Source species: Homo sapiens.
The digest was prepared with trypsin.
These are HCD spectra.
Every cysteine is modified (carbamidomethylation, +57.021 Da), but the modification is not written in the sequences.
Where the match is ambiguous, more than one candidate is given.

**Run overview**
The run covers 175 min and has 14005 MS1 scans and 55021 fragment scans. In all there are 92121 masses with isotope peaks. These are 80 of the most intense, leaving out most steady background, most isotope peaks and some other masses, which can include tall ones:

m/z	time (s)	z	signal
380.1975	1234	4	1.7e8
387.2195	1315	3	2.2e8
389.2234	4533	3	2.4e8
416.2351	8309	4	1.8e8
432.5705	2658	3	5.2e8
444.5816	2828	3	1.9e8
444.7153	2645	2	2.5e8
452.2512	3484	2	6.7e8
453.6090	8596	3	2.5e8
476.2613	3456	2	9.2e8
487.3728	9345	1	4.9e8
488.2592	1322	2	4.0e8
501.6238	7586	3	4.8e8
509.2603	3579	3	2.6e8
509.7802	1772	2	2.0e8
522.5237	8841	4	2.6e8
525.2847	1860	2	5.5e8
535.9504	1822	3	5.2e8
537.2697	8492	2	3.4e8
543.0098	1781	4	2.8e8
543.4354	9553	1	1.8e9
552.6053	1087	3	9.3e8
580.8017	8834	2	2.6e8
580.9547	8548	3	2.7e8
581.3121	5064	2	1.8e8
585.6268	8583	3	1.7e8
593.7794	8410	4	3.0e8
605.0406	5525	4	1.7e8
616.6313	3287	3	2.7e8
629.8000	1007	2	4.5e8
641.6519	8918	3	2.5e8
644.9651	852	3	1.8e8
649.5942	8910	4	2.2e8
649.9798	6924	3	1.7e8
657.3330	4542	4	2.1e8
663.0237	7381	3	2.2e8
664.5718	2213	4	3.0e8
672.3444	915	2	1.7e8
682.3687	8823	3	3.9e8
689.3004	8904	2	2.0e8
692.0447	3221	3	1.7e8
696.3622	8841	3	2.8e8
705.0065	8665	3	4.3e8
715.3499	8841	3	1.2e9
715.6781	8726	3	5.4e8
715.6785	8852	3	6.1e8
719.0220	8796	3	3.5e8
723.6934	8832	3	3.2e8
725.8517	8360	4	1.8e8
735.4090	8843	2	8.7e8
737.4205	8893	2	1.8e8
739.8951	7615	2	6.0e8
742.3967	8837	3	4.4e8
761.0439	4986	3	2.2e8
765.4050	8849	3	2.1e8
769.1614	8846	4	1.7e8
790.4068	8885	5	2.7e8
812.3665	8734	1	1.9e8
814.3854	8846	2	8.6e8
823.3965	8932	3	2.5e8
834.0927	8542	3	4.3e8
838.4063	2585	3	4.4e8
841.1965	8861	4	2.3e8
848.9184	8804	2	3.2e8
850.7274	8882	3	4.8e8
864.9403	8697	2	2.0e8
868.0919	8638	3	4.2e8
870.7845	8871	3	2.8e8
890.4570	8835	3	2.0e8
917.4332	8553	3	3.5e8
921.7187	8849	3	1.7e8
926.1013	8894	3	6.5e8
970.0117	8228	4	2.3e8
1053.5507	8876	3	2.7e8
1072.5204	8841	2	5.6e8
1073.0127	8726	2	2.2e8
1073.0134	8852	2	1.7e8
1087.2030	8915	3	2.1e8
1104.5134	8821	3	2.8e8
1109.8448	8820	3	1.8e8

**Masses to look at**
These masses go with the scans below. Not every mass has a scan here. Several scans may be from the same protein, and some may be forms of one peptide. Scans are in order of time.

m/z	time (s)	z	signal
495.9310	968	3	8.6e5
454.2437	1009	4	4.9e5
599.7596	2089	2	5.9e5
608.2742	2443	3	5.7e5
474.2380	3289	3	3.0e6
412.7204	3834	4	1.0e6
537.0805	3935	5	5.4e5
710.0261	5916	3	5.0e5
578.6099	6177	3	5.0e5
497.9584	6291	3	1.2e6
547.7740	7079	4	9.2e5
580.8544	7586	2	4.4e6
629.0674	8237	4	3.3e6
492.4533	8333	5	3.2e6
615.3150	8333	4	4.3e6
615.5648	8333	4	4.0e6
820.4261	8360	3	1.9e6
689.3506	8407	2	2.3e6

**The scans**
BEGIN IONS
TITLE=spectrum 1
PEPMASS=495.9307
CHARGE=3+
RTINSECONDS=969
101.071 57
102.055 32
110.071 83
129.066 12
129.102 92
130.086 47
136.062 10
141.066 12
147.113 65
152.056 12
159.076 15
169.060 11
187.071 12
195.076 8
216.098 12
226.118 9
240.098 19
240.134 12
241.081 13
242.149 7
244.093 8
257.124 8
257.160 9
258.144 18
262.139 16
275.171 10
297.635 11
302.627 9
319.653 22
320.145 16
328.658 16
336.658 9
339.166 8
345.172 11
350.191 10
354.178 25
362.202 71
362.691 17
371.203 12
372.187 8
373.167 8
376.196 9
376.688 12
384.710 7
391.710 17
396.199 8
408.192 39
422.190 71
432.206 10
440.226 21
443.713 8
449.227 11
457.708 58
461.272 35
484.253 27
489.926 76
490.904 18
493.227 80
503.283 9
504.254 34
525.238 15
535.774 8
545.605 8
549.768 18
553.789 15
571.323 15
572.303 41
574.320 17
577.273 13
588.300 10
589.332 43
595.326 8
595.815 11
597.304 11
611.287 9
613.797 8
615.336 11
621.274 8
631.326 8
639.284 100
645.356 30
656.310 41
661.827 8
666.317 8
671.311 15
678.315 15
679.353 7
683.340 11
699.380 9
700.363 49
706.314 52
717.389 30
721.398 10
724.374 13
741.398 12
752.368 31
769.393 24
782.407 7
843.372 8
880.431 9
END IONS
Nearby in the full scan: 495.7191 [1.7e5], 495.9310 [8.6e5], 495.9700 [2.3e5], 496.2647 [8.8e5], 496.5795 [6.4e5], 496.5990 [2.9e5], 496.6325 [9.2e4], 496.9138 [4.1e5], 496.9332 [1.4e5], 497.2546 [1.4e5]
Assignments: 639.284: b5-NH3, 129.102: y1-H2O, 489.926: p-H2O 3+, 362.202: y3, 147.113: y1, 101.071: a1, 700.363: y6-NH3, 130.086: y1-NH3, 589.332: y5, 656.310: b5, 572.303: y5-NH3, 461.272: y4, 504.254: b8-H2O 2+, 102.055: Imm-E, 752.368: b6-NH3, 717.389: y6, 484.253: int NIQQ, 769.393: b6, 319.653: b5-H2O 2+, 440.226: b7-H2O 2+, 240.098: b2-NH3, 258.144: y2-NH3, 320.145: b5-NH3 2+, 328.658: b5 2+, 525.238: b4-NH3, 571.323: y5-H2O, 553.789: b9-H2O 2+, 216.098: int SQ, 376.688: b6-NH3 2+, 741.398: a6, 449.227: b7 2+, 345.172: y3-NH3, 597.304: b10-H2O 2+, 615.336: y10 2+, 350.191: y6-H2O 2+, 275.171: y2, 376.196: b6-H2O 2+, 880.431: b7-NH3, 699.380: y6-H2O, 257.160: y2-H2O, 257.124: b2, 244.093: int EN, 396.199: b3-NH3, 661.827: b11-NH3 2+, 242.149: int IQ
Putative IDs:
1. QQRENIQQVSQK (very high, 99%)

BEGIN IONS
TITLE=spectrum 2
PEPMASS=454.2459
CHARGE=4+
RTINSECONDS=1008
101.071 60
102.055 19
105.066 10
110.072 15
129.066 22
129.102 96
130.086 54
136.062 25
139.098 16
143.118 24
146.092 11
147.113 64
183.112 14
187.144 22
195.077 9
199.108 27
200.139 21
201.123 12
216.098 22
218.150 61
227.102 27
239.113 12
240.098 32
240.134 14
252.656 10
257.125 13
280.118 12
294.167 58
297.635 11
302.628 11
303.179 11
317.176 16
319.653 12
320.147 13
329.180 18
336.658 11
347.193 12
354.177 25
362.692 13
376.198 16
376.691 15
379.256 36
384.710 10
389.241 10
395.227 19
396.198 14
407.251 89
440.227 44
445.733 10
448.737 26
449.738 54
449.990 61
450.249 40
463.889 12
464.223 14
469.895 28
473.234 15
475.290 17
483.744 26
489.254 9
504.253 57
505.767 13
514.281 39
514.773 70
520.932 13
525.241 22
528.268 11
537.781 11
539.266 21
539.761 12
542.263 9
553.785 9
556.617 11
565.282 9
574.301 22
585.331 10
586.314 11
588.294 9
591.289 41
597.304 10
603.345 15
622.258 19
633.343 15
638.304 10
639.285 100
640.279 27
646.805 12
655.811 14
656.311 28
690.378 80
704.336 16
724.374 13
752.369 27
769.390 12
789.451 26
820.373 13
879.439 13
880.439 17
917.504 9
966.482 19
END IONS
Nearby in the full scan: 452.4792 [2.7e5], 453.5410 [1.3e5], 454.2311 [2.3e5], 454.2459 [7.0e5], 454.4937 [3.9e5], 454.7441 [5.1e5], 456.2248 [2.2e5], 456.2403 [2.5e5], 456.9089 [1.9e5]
Compared with scan 1, the neutral mass is about 328.18 Da heavier. Shared peaks include scan 1's b2, b5, b6 and y1. Shifted by that mass: that scan's y2 to 603.345 (y5 here), y3 to 690.378 (y6 here), y4 to 789.451 (y7 here), y5 to 917.504 (y8 here).
Assignments: 639.285: b5-NH3, 129.102: y1-H2O, 690.378: y6, 514.773: y9-NH3 2+, 147.113: y1, 449.990: p-NH3 4+, 218.150: y2, 101.071: a1, 504.253: b8-H2O 2+, 130.086: y1-NH3, 449.738: p-H2O 4+, 440.227: b7-H2O 2+, 450.249: y8-H2O 2+, 514.281: y9-H2O 2+, 240.098: b2-NH3, 656.311: b5, 752.369: b6-NH3, 789.451: y7, 525.241: b4-NH3, 216.098: int SQ, 200.139: y2-H2O, 102.055: Imm-E, 395.227: y7 2+, 329.180: y3-H2O, 475.290: y4, 376.198: b6-H2O 2+, 376.691: b6-NH3 2+, 603.345: y5, 473.234: int SQKE, 396.198: b3-NH3, 879.439: b7-H2O, 320.147: b5-NH3 2+, 257.125: b2, 239.113: b2-H2O, 769.390: b6, 201.123: y2-NH3, 319.653: b5-H2O 2+, 347.193: y3, 586.314: y5-NH3, 556.617: b14 3+, 638.304: b5-H2O, 597.304: b10-H2O 2+, 585.331: y5-H2O, 917.504: y8, 553.785: b9-H2O 2+, 542.263: b4
Putative IDs:
1. QQRENIQQVSQKEAK (high, 90%)

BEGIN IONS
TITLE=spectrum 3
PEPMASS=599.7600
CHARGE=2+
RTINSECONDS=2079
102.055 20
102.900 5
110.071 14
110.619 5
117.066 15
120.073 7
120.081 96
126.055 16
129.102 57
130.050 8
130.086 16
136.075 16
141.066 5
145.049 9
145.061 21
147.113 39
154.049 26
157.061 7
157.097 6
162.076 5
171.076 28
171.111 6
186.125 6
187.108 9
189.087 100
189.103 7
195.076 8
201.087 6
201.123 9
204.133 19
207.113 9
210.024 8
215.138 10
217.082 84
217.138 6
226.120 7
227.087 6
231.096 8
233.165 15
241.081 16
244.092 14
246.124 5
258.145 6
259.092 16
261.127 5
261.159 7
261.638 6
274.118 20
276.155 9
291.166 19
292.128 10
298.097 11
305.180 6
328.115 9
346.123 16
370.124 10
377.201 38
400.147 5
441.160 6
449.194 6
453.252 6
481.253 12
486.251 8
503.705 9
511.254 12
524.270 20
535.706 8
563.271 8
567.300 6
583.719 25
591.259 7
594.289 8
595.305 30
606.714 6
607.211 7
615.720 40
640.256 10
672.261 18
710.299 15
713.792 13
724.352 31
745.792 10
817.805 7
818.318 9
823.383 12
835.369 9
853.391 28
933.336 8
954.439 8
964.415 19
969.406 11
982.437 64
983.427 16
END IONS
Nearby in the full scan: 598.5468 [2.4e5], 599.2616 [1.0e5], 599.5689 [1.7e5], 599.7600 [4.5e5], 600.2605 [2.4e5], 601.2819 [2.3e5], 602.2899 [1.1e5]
Assignments: 189.087: a2, 120.081: Imm-F, 217.082: b2, 982.437: y8, 129.102: y1-H2O, 147.113: y1, 377.201: y3, 724.352: y6, 595.305: y5, 853.391: y7, 524.270: y4, 102.055: Imm-E, 964.415: y8-H2O, 259.092: int EE, 130.086: y1-NH3, 241.081: int EE-H2O, 346.123: b3, 276.155: y2, 328.115: b3-H2O, 231.096: int TE, 258.145: y2-H2O, 201.087: int EA
Putative IDs:
1. SEEEEAFTEK (very high, 99%)

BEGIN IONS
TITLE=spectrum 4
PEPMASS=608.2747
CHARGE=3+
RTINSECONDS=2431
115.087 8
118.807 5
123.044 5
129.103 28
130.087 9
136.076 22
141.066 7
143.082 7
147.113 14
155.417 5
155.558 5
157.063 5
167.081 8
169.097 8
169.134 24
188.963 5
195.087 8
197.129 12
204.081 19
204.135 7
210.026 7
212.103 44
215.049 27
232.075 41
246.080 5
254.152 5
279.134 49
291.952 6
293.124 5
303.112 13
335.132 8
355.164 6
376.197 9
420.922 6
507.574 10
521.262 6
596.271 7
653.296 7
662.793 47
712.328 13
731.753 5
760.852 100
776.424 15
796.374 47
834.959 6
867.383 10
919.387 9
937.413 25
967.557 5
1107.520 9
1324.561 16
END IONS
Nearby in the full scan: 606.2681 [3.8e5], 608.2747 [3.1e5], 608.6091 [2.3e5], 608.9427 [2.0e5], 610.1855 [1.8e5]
Assignments: 760.852: y14 2+, 662.793: y12 2+, 796.374: y15 2+, 232.075: b2, 129.103: y1-H2O, 169.134: int PV-CO, 204.081: a2, 776.424: y7, 147.113: y1, 712.328: y13 2+, 303.112: b3, 197.129: int PV, 507.574: y14 3+, 867.383: y16-H2O 2+, 130.087: y1-NH3, 1107.520: y10, 169.097: int AP, 254.152: int PVG
Putative IDs:
1. ACAPVGCSEDLGRDSTK (high, 90%)

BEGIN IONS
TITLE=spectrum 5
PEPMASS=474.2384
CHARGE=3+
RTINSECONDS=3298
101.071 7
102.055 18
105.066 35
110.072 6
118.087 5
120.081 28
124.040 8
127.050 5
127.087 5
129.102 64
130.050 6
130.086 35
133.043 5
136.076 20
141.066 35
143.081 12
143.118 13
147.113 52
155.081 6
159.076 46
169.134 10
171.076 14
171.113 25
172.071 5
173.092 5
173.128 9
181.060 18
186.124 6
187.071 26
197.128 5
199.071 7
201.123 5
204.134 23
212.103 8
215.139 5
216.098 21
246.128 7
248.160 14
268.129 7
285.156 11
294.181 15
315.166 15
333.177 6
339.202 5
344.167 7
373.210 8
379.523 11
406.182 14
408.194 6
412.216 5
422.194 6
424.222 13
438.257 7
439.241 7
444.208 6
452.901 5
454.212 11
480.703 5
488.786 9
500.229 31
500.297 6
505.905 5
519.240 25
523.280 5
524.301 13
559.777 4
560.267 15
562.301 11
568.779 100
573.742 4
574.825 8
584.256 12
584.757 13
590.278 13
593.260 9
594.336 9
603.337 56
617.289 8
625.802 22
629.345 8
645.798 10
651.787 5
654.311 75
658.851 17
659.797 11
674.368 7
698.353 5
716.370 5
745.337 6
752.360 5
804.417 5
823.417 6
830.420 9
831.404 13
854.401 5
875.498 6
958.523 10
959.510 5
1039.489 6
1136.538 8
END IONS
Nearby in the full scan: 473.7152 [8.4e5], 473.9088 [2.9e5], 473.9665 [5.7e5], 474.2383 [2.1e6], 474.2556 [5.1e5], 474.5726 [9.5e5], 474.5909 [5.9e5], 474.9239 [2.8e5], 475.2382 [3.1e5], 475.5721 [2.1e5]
Assignments: 568.779: y9 2+, 654.311: y11 2+, 129.102: y1-H2O, 147.113: y1, 130.086: y1-NH3, 120.081: Imm-F, 171.113: b2, 625.802: y10 2+, 294.181: y2, 560.267: y9-NH3 2+, 143.118: a2, 454.212: y3, 379.523: y9 3+, 285.156: b3, 645.798: y11-NH3 2+, 617.289: y10-NH3 2+, 268.129: b3-NH3, 1039.489: y8, 823.417: y6, 133.043: Imm-C(cam), 412.216: y6 2+, 559.777: y9-H2O 2+
Putative IDs:
1. LGNPTDRNVCFK (very high, 99%)

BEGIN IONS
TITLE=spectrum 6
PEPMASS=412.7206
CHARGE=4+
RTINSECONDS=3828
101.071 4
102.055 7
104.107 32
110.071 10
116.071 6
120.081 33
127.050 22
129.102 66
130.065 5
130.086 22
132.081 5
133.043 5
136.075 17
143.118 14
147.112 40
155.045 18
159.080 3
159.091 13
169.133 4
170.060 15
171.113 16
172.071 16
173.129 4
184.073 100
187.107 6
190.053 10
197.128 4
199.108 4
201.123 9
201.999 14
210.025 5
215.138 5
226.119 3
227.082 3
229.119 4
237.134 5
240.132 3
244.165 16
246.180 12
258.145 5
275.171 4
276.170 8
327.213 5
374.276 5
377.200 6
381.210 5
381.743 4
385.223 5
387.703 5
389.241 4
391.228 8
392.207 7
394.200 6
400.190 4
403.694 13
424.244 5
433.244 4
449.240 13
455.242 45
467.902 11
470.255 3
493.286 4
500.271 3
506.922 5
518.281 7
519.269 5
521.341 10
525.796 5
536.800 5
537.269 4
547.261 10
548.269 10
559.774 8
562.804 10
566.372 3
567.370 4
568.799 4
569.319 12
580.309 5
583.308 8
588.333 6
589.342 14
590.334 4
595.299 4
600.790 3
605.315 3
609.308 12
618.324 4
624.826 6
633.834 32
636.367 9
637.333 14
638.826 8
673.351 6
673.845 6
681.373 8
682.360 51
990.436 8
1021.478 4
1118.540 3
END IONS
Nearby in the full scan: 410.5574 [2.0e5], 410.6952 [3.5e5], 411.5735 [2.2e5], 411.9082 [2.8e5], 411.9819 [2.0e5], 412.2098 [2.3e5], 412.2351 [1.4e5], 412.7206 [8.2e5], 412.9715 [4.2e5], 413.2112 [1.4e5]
Relative to scan 5, the neutral mass is about 227.16 Da heavier. Recurring here: scan 5's b2 and y1. Moved by the same mass, divided by the ion's charge: scan 5's y2 to 521.341 (y4 here), y3 to 681.373 (y5 here), y6 2+ to 525.796 (y8 2+ here), y9 2+ to 682.360 (y11 2+ here), y9 3+ to 455.242 (y11 3+ here).
Assignments: 129.102: y1-H2O, 682.360: y11 2+, 455.242: y11 3+, 147.112: y1, 120.081: Imm-F, 633.834: y10 2+, 130.086: y1-NH3, 171.113: b2, 143.118: a2, 246.180: y2, 521.341: y4, 583.308: y9 2+, 681.373: y5, 673.845: y11-NH3 2+, 673.351: y11-H2O 2+, 624.826: y10-H2O 2+, 133.043: Imm-C(cam), 525.796: y8 2+, 374.276: y3
Putative IDs:
1. LGNPTDRNVCFKVK (very high, 99%)

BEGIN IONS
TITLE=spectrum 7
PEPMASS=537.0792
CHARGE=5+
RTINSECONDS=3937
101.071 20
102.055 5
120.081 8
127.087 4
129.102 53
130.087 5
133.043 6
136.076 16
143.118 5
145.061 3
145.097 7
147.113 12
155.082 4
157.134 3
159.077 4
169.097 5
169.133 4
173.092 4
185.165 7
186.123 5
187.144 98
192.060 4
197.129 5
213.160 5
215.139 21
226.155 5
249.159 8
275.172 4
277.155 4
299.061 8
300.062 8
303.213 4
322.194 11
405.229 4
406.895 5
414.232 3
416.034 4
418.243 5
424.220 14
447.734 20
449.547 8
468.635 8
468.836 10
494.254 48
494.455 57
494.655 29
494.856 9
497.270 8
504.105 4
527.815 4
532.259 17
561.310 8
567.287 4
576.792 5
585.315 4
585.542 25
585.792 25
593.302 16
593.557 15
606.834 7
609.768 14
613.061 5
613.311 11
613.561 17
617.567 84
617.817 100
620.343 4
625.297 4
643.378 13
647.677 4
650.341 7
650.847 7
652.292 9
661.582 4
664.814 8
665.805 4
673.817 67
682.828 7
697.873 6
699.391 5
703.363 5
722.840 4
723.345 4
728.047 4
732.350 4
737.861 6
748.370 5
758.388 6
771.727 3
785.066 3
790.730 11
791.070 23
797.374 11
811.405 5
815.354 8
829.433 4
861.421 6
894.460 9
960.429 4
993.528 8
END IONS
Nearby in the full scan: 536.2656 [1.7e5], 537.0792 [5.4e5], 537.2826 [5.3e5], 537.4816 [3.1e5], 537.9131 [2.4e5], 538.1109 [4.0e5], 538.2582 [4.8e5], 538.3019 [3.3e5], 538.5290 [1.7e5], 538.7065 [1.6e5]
Assignments: 187.144: a2, 673.817: y12 2+, 494.455: y22 5+ isotope, 129.102: y1-H2O, 494.254: y22 5+, 494.655: y22 5+ 2nd isotope, 791.070: y21 3+ isotope, 215.139: b2, 101.071: Imm-Q, 532.259: y9 2+, 424.220: y7 2+, 147.113: y1, 790.730: y21 3+, 894.460: p 3+, 494.856: y22 5+ 3rd isotope, 664.814: y12-H2O 2+, 449.547: y12 3+, 737.861: y13 2+, 130.087: y1-NH3, 418.243: y3, 102.055: Imm-E, 197.129: b2-H2O, 728.047: y19 3+, 303.213: y2, 829.433: y7-H2O, 771.727: y20 3+
Putative IDs:
1. TLPGMNRPIQVKPADSESRGEDRK (very high, 99%)

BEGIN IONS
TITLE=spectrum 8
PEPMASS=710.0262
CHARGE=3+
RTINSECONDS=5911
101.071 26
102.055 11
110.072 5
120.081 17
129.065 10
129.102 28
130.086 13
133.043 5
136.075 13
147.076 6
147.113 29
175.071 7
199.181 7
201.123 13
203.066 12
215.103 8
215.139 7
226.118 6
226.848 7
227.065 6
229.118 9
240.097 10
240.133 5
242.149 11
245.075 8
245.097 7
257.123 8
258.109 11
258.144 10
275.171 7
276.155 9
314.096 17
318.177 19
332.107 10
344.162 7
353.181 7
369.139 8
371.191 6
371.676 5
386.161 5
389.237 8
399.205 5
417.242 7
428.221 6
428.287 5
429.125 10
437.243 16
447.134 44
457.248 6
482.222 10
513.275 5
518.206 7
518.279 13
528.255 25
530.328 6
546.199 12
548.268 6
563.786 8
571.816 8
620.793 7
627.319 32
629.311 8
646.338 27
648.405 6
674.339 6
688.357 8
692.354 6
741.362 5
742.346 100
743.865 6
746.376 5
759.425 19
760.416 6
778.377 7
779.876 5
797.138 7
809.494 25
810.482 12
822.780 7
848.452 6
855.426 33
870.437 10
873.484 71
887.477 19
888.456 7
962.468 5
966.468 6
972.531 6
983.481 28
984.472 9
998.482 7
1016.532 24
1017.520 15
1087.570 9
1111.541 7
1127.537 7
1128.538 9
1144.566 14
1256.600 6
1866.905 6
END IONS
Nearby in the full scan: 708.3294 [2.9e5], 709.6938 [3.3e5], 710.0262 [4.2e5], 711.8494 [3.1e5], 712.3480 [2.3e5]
Assignments: 742.346: b6, 855.426: b7, 627.319: b5, 147.113: y1, 129.102: y1-H2O, 983.481: b8, 646.338: y5, 101.071: Imm-Q, 528.255: b4, 1016.532: y8, 887.477: y7, 759.425: y6, 1144.566: y9, 130.086: y1-NH3, 518.279: y4, 102.055: Imm-E, 258.144: y2-H2O, 1128.538: y9-NH3 isotope, 276.155: y2, 629.311: y5-NH3, 389.237: y3, 563.786: y9-H2O 2+, 620.793: b10 2+, 1127.537: y9-NH3, 1111.541: b9, 353.181: int EQI-H2O, 371.191: int EQI, 966.468: b8-NH3, 428.221: b7 2+, 741.362: b12 2+, 371.676: b6 2+, 399.205: b3
Putative IDs:
1. RNQEVDLQQEQIQELEK picked at isotope +1 (very high, 99%)

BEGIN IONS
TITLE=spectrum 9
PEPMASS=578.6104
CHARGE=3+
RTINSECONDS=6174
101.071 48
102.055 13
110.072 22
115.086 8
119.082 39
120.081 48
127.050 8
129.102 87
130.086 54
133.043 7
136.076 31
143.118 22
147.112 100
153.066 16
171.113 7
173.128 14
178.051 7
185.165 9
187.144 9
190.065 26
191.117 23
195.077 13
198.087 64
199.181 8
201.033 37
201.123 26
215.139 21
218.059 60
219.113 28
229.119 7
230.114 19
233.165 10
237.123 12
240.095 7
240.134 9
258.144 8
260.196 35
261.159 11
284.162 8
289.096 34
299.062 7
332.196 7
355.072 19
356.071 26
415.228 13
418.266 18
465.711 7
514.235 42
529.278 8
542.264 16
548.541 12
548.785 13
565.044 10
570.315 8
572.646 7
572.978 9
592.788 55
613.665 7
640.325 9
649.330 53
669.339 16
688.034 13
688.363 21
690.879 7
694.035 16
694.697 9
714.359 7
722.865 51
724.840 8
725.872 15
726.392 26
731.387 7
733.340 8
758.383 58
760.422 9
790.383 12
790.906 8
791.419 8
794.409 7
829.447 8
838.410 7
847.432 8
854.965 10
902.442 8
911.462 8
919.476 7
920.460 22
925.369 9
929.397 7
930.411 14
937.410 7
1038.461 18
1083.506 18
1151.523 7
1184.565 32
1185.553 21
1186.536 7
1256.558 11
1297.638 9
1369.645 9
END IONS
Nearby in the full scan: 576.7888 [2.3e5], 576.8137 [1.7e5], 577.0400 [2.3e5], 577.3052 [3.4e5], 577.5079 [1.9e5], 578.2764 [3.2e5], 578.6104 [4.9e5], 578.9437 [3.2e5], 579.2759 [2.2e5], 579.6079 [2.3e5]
Assignments: 147.112: y1, 129.102: y1-H2O, 218.059: b2, 758.383: y13 2+, 592.788: y10 2+, 130.086: y1-NH3, 649.330: y11 2+, 722.865: y12 2+, 120.081: Imm-F, 260.196: y2, 289.096: b3, 1184.565: y10, 136.076: Imm-Y, 219.113: int AF, 190.065: a2, 201.123: y4-NH3 2+, 191.117: int AF-CO, 920.460: y8, 215.139: int LT, 418.266: y4, 542.264: y9 2+, 261.159: int FL, 233.165: int FL-CO, 640.325: y11-H2O 2+, 187.144: int LT-CO, 760.422: y7, 902.442: y8-H2O, 258.144: y5-H2O 2+, 332.196: int AFL, 133.043: Imm-C(cam)
Putative IDs:
1. GCAFLTYCARDSALK picked at isotope +1 (high, 95%)

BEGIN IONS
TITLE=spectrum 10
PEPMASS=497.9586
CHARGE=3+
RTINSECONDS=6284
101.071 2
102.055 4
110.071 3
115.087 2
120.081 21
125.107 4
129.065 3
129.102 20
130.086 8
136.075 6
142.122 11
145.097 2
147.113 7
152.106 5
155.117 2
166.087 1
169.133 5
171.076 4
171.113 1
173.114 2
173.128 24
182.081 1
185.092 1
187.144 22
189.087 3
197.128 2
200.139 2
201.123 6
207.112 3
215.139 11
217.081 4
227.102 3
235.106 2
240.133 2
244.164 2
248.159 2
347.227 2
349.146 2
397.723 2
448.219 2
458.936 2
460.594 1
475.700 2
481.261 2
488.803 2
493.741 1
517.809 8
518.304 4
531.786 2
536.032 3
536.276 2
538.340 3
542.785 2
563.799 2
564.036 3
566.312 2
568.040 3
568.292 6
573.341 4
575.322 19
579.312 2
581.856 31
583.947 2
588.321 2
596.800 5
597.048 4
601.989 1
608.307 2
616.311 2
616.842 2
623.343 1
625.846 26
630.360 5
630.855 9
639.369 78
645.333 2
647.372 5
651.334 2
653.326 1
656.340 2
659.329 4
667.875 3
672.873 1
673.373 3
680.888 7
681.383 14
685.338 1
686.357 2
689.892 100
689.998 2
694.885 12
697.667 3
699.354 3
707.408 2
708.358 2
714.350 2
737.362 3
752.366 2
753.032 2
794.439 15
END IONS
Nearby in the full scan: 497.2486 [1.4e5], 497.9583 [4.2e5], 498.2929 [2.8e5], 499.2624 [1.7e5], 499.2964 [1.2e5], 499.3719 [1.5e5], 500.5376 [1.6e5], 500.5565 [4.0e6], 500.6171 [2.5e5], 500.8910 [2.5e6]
Assignments: 689.892: y12 2+, 639.369: y11 2+, 581.856: y10 2+, 187.144: a2, 120.081: Imm-F, 129.102: y1-H2O, 681.383: y12-NH3 2+, 215.139: b2, 630.855: y11-NH3 2+, 130.086: y1-NH3, 147.113: y1, 680.888: y12-H2O 2+, 201.123: y2-NH3, 630.360: y11-H2O 2+, 573.341: y10-NH3 2+, 217.081: int TD, 189.087: int TD-CO, 538.340: y9 2+, 207.112: int SF-CO, 488.803: y8 2+, 197.128: b2-H2O, 200.139: y2-H2O, 235.106: int SF, 171.113: int VA
Putative IDs:
1. LTDSVLRSFRVAK (very high, 99%)

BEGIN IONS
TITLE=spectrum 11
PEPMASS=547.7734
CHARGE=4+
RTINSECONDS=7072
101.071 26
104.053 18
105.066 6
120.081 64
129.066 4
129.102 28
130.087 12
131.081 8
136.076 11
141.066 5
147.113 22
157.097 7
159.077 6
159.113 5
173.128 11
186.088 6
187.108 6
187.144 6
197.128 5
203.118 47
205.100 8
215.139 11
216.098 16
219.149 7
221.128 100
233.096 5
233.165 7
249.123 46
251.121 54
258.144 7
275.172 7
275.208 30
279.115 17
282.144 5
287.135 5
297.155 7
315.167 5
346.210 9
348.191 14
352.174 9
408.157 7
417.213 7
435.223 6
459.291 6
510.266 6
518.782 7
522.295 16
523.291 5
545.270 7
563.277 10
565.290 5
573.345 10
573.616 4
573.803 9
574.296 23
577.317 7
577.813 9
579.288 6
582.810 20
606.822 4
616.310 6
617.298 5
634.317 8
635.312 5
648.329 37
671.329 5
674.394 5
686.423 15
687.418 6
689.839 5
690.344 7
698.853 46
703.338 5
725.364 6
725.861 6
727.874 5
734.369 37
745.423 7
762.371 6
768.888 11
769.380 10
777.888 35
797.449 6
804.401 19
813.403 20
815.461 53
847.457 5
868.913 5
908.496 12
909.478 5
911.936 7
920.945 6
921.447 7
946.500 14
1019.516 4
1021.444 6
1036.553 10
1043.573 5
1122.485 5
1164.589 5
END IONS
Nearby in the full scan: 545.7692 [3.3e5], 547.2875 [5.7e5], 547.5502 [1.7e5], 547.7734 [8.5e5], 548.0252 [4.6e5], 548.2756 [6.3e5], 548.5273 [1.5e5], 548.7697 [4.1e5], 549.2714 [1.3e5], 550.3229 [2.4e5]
Assignments: 221.128: a2, 120.081: Imm-F, 249.123: b2, 698.853: y11 2+, 648.329: y10 2+, 734.369: y12 2+, 777.888: y13 2+, 275.208: y2, 129.102: y1-H2O, 101.071: Imm-Q, 574.296: y9-NH3 2+, 147.113: y1, 582.810: y9 2+, 813.403: y14 2+, 804.401: y14-H2O 2+, 104.053: Imm-M, 216.098: int SQ, 348.191: b3, 908.496: y7, 130.087: y1-NH3, 136.076: Imm-Y, 768.888: y13-H2O 2+, 563.277: b5, 1036.553: y8, 769.380: y13-NH3 2+, 573.803: y9-H2O 2+, 634.317: b6, 131.081: int AS-CO, 205.100: int TM-CO, 690.344: y11-NH3 2+, 518.782: y8 2+, 545.270: b5-H2O, 921.447: y16 2+ isotope, 417.213: b4-H2O, 745.423: y6, 297.155: int VSQ-H2O, 911.936: y16-H2O 2+, 616.310: b6-H2O, 510.266: y8-NH3 2+, 159.077: int AS, 187.108: y3-NH3 2+, 725.861: y12-NH3 2+, 435.223: b4, 920.945: y16 2+, 725.364: y12-H2O 2+, 287.135: int SQA, 689.839: y11-H2O 2+, 315.167: int VSQ, 141.066: int AS-H2O, 703.338: b7-H2O, 674.394: y5, 617.298: b6-NH3, 868.913: y15-NH3 2+, 233.096: int TM, 1019.516: y8-NH3
Putative IDs:
1. TFVSQASATMQQYAQRDKK (very high, 99%)
Probable second peptide in the scan: FMELNLAQK (2+, m/z 547.29): 275.172: y2, 279.115: b2, 346.210: y3, 408.157: b3, 459.291: y4, 686.423: y6, 815.461: y7, 946.500: y8

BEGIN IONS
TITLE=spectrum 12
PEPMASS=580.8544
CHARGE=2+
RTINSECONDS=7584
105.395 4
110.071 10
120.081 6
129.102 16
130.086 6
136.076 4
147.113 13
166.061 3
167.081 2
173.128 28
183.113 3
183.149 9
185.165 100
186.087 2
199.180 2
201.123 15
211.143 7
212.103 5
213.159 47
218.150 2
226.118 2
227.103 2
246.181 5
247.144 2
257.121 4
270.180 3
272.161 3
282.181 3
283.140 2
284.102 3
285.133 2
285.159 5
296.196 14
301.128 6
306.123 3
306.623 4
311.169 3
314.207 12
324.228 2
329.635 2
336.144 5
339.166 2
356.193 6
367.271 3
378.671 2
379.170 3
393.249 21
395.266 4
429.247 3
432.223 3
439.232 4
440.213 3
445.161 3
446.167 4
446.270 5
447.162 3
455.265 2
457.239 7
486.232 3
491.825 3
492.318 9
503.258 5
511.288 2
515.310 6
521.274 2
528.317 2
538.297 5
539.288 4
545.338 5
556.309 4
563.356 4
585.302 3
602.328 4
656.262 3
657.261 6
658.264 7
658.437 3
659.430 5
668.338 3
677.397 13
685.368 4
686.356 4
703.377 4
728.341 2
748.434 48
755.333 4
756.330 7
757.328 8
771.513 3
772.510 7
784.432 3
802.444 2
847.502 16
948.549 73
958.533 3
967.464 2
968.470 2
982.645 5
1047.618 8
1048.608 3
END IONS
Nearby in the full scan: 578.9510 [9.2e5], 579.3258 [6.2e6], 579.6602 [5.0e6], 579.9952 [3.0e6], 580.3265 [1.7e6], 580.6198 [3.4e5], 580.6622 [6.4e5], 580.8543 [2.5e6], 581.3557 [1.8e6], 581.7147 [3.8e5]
Assignments: 185.165: a2, 948.549: y9, 748.434: y7, 213.159: b2, 173.128: int VT-CO, 393.249: y3, 847.502: y8, 129.102: y1-H2O, 201.123: int VT, 296.196: b3-H2O, 677.397: y6, 147.113: y1, 314.207: b3, 492.318: y4, 1047.618: y10, 356.193: int VANA, 120.081: Imm-F, 515.310: y10-H2O 2+, 130.086: y1-NH3, 246.181: y2, 563.356: y5, 395.266: b4-H2O, 183.113: int VT-H2O, 272.161: int TVA, 432.223: int NAVF, 282.181: y5 2+, 247.144: int VF, 186.087: int AN
Putative IDs:
1. IVTVANAVFVK (very high, 99%)

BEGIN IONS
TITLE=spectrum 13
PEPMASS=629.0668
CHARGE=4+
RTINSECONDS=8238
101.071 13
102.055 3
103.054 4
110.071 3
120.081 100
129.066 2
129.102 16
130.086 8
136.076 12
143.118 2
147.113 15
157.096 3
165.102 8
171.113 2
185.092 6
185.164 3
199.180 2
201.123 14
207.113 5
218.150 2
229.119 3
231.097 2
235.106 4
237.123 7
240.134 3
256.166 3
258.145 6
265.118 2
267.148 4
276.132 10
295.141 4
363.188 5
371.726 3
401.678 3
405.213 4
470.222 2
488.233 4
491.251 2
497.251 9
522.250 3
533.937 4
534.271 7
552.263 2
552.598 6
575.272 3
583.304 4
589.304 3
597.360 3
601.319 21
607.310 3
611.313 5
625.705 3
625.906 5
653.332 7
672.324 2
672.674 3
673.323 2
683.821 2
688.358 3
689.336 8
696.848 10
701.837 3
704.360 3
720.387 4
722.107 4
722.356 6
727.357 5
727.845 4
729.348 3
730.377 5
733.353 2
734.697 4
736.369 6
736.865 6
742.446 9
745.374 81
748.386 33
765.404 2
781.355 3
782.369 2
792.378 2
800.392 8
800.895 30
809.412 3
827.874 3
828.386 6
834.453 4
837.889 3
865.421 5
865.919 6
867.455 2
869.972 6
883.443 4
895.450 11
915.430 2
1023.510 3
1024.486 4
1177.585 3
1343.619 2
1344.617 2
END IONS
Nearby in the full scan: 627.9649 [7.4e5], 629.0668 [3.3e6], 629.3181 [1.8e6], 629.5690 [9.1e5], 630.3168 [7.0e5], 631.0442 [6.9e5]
Assignments: 120.081: Imm-F, 745.374: y13 2+, 748.386: b6, 800.895: y14-NH3 2+, 601.319: b5, 129.102: y1-H2O, 147.113: y1, 101.071: Imm-Q, 136.076: Imm-Y, 895.450: b7, 696.848: b12 2+, 276.132: int FQ, 497.251: y13 3+, 689.336: int PSQGYR, 130.086: y1-NH3, 800.392: y14-H2O 2+, 653.332: y11 2+, 258.145: b2, 736.865: y13-NH3 2+, 736.369: y13-H2O 2+, 185.092: int PS, 207.113: int FS-CO, 363.188: y3, 730.377: b6-H2O, 488.233: b4, 720.387: a6, 235.106: int FS, 583.304: b5-H2O, 589.304: y10 2+, 704.360: y6, 240.134: b2-H2O, 1177.585: y10, 607.310: y5, 157.096: int PS-CO, 102.055: Imm-E, 1023.510: b8, 809.412: y14 2+, 867.455: a7, 231.097: int ET, 491.251: int TEIF, 470.222: b4-H2O
Putative IDs:
1. KETEIFFQPSQGYRPPPFSEK picked at isotope +1 (very high, 99%)

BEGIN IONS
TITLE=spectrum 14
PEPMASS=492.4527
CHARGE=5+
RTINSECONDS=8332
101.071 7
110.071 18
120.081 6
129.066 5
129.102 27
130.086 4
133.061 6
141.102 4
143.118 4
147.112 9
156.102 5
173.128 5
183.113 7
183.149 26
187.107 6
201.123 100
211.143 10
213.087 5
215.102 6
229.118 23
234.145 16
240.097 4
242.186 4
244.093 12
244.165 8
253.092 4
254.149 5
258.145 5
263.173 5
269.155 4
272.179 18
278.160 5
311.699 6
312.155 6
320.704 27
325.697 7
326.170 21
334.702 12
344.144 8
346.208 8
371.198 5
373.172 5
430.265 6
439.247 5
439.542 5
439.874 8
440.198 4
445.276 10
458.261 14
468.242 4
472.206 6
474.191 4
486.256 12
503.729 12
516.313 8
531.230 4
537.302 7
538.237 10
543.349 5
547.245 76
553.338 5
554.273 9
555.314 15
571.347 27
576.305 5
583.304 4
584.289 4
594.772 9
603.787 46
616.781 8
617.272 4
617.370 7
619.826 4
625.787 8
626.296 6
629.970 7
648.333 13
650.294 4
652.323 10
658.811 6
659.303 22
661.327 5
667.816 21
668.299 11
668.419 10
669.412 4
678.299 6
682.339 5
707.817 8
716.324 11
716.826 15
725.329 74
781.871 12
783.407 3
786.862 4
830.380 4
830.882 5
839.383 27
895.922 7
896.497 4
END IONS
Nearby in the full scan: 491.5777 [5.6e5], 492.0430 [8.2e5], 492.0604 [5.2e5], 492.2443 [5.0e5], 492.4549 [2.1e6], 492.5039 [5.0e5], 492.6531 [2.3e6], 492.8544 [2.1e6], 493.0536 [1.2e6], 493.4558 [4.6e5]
Assignments: 201.123: int SL, 547.245: y9 2+, 725.329: y12 2+, 603.787: y10 2+, 839.383: y14 2+, 129.102: y1-H2O, 571.347: b5, 183.149: int LP-CO, 229.118: int ID, 659.303: y11-NH3 2+, 667.816: y11 2+, 326.170: int PID, 110.071: Imm-H, 234.145: y2, 716.826: y12-H2O 2+ isotope, 458.261: b4, 781.871: y13 2+, 244.093: int DQ, 503.729: y8 2+, 334.702: b6 2+, 716.324: y12-H2O 2+, 538.237: y9-H2O 2+, 211.143: int LP, 147.112: y1, 344.144: int DID, 183.113: int SL-H2O, 895.922: y15 2+, 101.071: Imm-Q, 629.970: y16 3+, 325.697: b6-H2O 2+, 120.081: Imm-F, 658.811: y11-H2O 2+, 472.206: int DIDQ, 678.299: y5, 430.265: a4, 553.338: b5-H2O, 173.128: int SL-CO, 543.349: a5, 830.882: y14-H2O 2+ isotope, 682.339: int PIDIDQ, 258.145: int KE, 242.186: b2, 830.380: y14-H2O 2+, 531.230: y4, 130.086: y1-NH3
Putative IDs:
1. IKESLPIDIDQLSGRDFCHSK (very high, 99%)

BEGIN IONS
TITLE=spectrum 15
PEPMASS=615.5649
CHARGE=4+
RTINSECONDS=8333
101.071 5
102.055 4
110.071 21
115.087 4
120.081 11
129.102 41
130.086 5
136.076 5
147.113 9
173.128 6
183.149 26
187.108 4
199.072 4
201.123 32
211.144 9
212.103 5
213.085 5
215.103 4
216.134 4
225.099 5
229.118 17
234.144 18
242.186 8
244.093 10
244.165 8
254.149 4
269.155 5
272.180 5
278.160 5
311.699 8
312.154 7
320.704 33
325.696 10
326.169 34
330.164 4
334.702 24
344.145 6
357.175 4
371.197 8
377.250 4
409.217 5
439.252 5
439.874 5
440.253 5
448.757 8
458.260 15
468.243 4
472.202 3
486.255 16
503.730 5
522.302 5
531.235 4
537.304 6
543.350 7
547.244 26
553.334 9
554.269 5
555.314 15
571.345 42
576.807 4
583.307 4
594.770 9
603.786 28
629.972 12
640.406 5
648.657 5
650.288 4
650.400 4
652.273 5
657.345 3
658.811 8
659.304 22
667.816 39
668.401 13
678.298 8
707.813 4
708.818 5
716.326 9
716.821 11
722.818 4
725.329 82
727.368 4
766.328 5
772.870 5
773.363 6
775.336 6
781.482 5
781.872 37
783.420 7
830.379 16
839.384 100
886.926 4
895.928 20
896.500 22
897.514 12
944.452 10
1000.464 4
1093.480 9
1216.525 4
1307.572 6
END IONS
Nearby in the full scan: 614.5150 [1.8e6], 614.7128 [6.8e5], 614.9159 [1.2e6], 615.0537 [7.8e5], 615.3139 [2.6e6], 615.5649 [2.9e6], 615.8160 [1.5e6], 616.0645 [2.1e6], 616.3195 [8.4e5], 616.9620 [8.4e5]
Assignments: 839.384: y14 2+, 725.329: y12 2+, 571.345: b5, 129.102: y1-H2O, 667.816: y11 2+, 781.872: y13 2+, 326.169: int PID, 201.123: int SL, 603.786: y10 2+, 183.149: int LP-CO, 547.244: y9 2+, 334.702: b6 2+, 659.304: y11-NH3 2+, 896.500: b8, 110.071: Imm-H, 895.928: y15 2+, 234.144: y2, 229.118: int ID, 830.379: y14-H2O 2+, 458.260: b4, 668.401: b6, 629.972: y16 3+, 120.081: Imm-F, 716.821: y12-NH3 2+, 944.452: y16 2+, 325.696: b6-H2O 2+, 244.093: int DQ, 211.144: int LP, 716.326: y12-H2O 2+, 147.113: y1, 553.334: b5-H2O, 1093.480: y9, 658.811: y11-H2O 2+, 448.757: b8 2+, 242.186: b2, 678.298: y5, 543.350: a5, 312.154: int ESL-H2O, 173.128: int SL-CO, 773.363: y13-NH3 2+, 344.145: int DID, 225.099: int HS, 440.253: b4-H2O, 772.870: y13-H2O 2+, 640.406: a6, 439.252: int LPID, 130.086: y1-NH3, 781.482: b7, 101.071: Imm-Q, 503.730: y8 2+, 330.164: int ESL, 531.235: y4, 357.175: int IDQ, 886.926: y15-H2O 2+, 216.134: y2-H2O, 102.055: Imm-E, 472.202: int DIDQ
Putative IDs:
1. IKESLPIDIDQLSGRDFCHSK picked at isotope +1 (very high, 99%)

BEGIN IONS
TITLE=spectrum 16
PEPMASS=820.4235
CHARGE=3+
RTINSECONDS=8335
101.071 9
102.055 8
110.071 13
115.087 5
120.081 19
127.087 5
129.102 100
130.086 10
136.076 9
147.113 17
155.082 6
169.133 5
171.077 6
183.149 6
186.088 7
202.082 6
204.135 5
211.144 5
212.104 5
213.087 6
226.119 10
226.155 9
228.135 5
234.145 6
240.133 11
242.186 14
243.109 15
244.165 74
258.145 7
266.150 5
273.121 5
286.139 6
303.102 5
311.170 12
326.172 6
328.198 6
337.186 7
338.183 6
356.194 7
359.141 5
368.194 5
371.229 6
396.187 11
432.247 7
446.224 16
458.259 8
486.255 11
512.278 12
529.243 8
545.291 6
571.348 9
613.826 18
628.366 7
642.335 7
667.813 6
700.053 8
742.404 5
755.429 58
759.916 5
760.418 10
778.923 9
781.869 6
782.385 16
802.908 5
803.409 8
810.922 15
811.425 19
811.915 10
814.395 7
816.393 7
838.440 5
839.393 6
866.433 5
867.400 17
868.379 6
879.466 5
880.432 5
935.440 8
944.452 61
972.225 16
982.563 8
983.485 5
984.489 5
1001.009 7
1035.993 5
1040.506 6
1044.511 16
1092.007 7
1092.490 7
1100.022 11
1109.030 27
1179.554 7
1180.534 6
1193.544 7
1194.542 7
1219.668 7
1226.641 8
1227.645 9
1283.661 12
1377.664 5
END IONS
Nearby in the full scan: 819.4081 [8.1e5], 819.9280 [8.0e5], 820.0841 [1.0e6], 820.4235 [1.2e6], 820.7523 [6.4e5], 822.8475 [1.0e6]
Assignments: 129.102: y1-H2O, 944.452: y16 2+, 1109.030: y19 2+, 120.081: Imm-F, 147.113: y1, 782.385: y20 3+, 1044.511: b18 2+, 242.186: b2, 110.071: Imm-H, 240.133: int LSG-H2O, 1100.022: y19-H2O 2+, 130.086: y1-NH3, 101.071: Imm-Q, 571.348: b5, 935.440: y16-H2O 2+, 102.055: Imm-E, 458.259: b4, 1001.009: y17 2+, 258.145: int LSG, 371.229: b3, 781.869: y13 2+, 839.393: y14 2+, 667.813: y11 2+, 234.145: y2, 326.172: int PID
Putative IDs:
1. IKESLPIDIDQLSGRDFCHSK picked at isotope +1 (high, 90%)

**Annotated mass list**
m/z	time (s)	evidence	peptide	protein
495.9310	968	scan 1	QQRENIQQVSQK	OXR1
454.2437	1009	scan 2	QQRENIQQVSQKEAK	OXR1
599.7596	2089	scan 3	SEEEEAFTEK	OXR1
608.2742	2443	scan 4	ACAPVGCSEDLGRDSTK	AZI2
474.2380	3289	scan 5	LGNPTDRNVCFK	VAPB
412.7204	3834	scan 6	LGNPTDRNVCFKVK	VAPB
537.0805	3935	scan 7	TLPGMNRPIQVKPADSESRGEDRK	CELF3 (or a close relative)
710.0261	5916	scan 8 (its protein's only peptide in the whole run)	RNQEVDLQQEQIQELEK picked at isotope +1	CEP250 (rests on one peptide)
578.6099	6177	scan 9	GCAFLTYCARDSALK picked at isotope +1	CELF3 (or a close relative)
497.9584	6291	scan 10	LTDSVLRSFRVAK	WDR82
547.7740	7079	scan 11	TFVSQASATMQQYAQRDKK	OXR1
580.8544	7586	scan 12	IVTVANAVFVK	SERPINE2
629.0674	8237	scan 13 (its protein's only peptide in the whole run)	KETEIFFQPSQGYRPPPFSEK picked at isotope +1	DMXL2 (rests on one peptide)
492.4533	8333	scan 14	IKESLPIDIDQLSGRDFCHSK	OXR1
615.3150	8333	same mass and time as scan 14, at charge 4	IKESLPIDIDQLSGRDFCHSK	OXR1
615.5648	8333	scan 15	IKESLPIDIDQLSGRDFCHSK picked at isotope +1	OXR1
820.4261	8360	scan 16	IKESLPIDIDQLSGRDFCHSK picked at isotope +1	OXR1
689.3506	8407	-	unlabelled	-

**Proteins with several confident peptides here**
- Scans 1, 2, 3, 11, 14, 15 and 16: 5 peptides of Oxidation resistance protein 1 (OXR1, Q8N573). These scans cover residues 204-213, 282-302, 517-531 and 570-588 of its 874 residues.
- Scans 5 and 6: 2 peptides of Vesicle-associated membrane protein-associated protein B/C (VAPB, O95292). These scans cover residues 32-45 of its 243 residues.
- Scans 7 and 9: 2 peptides of CUGBP Elav-like family member 3 (CELF3, Q5SZQ8). These scans cover residues 49-63 and 73-96 of its 465 residues. Each could also come from a close relative.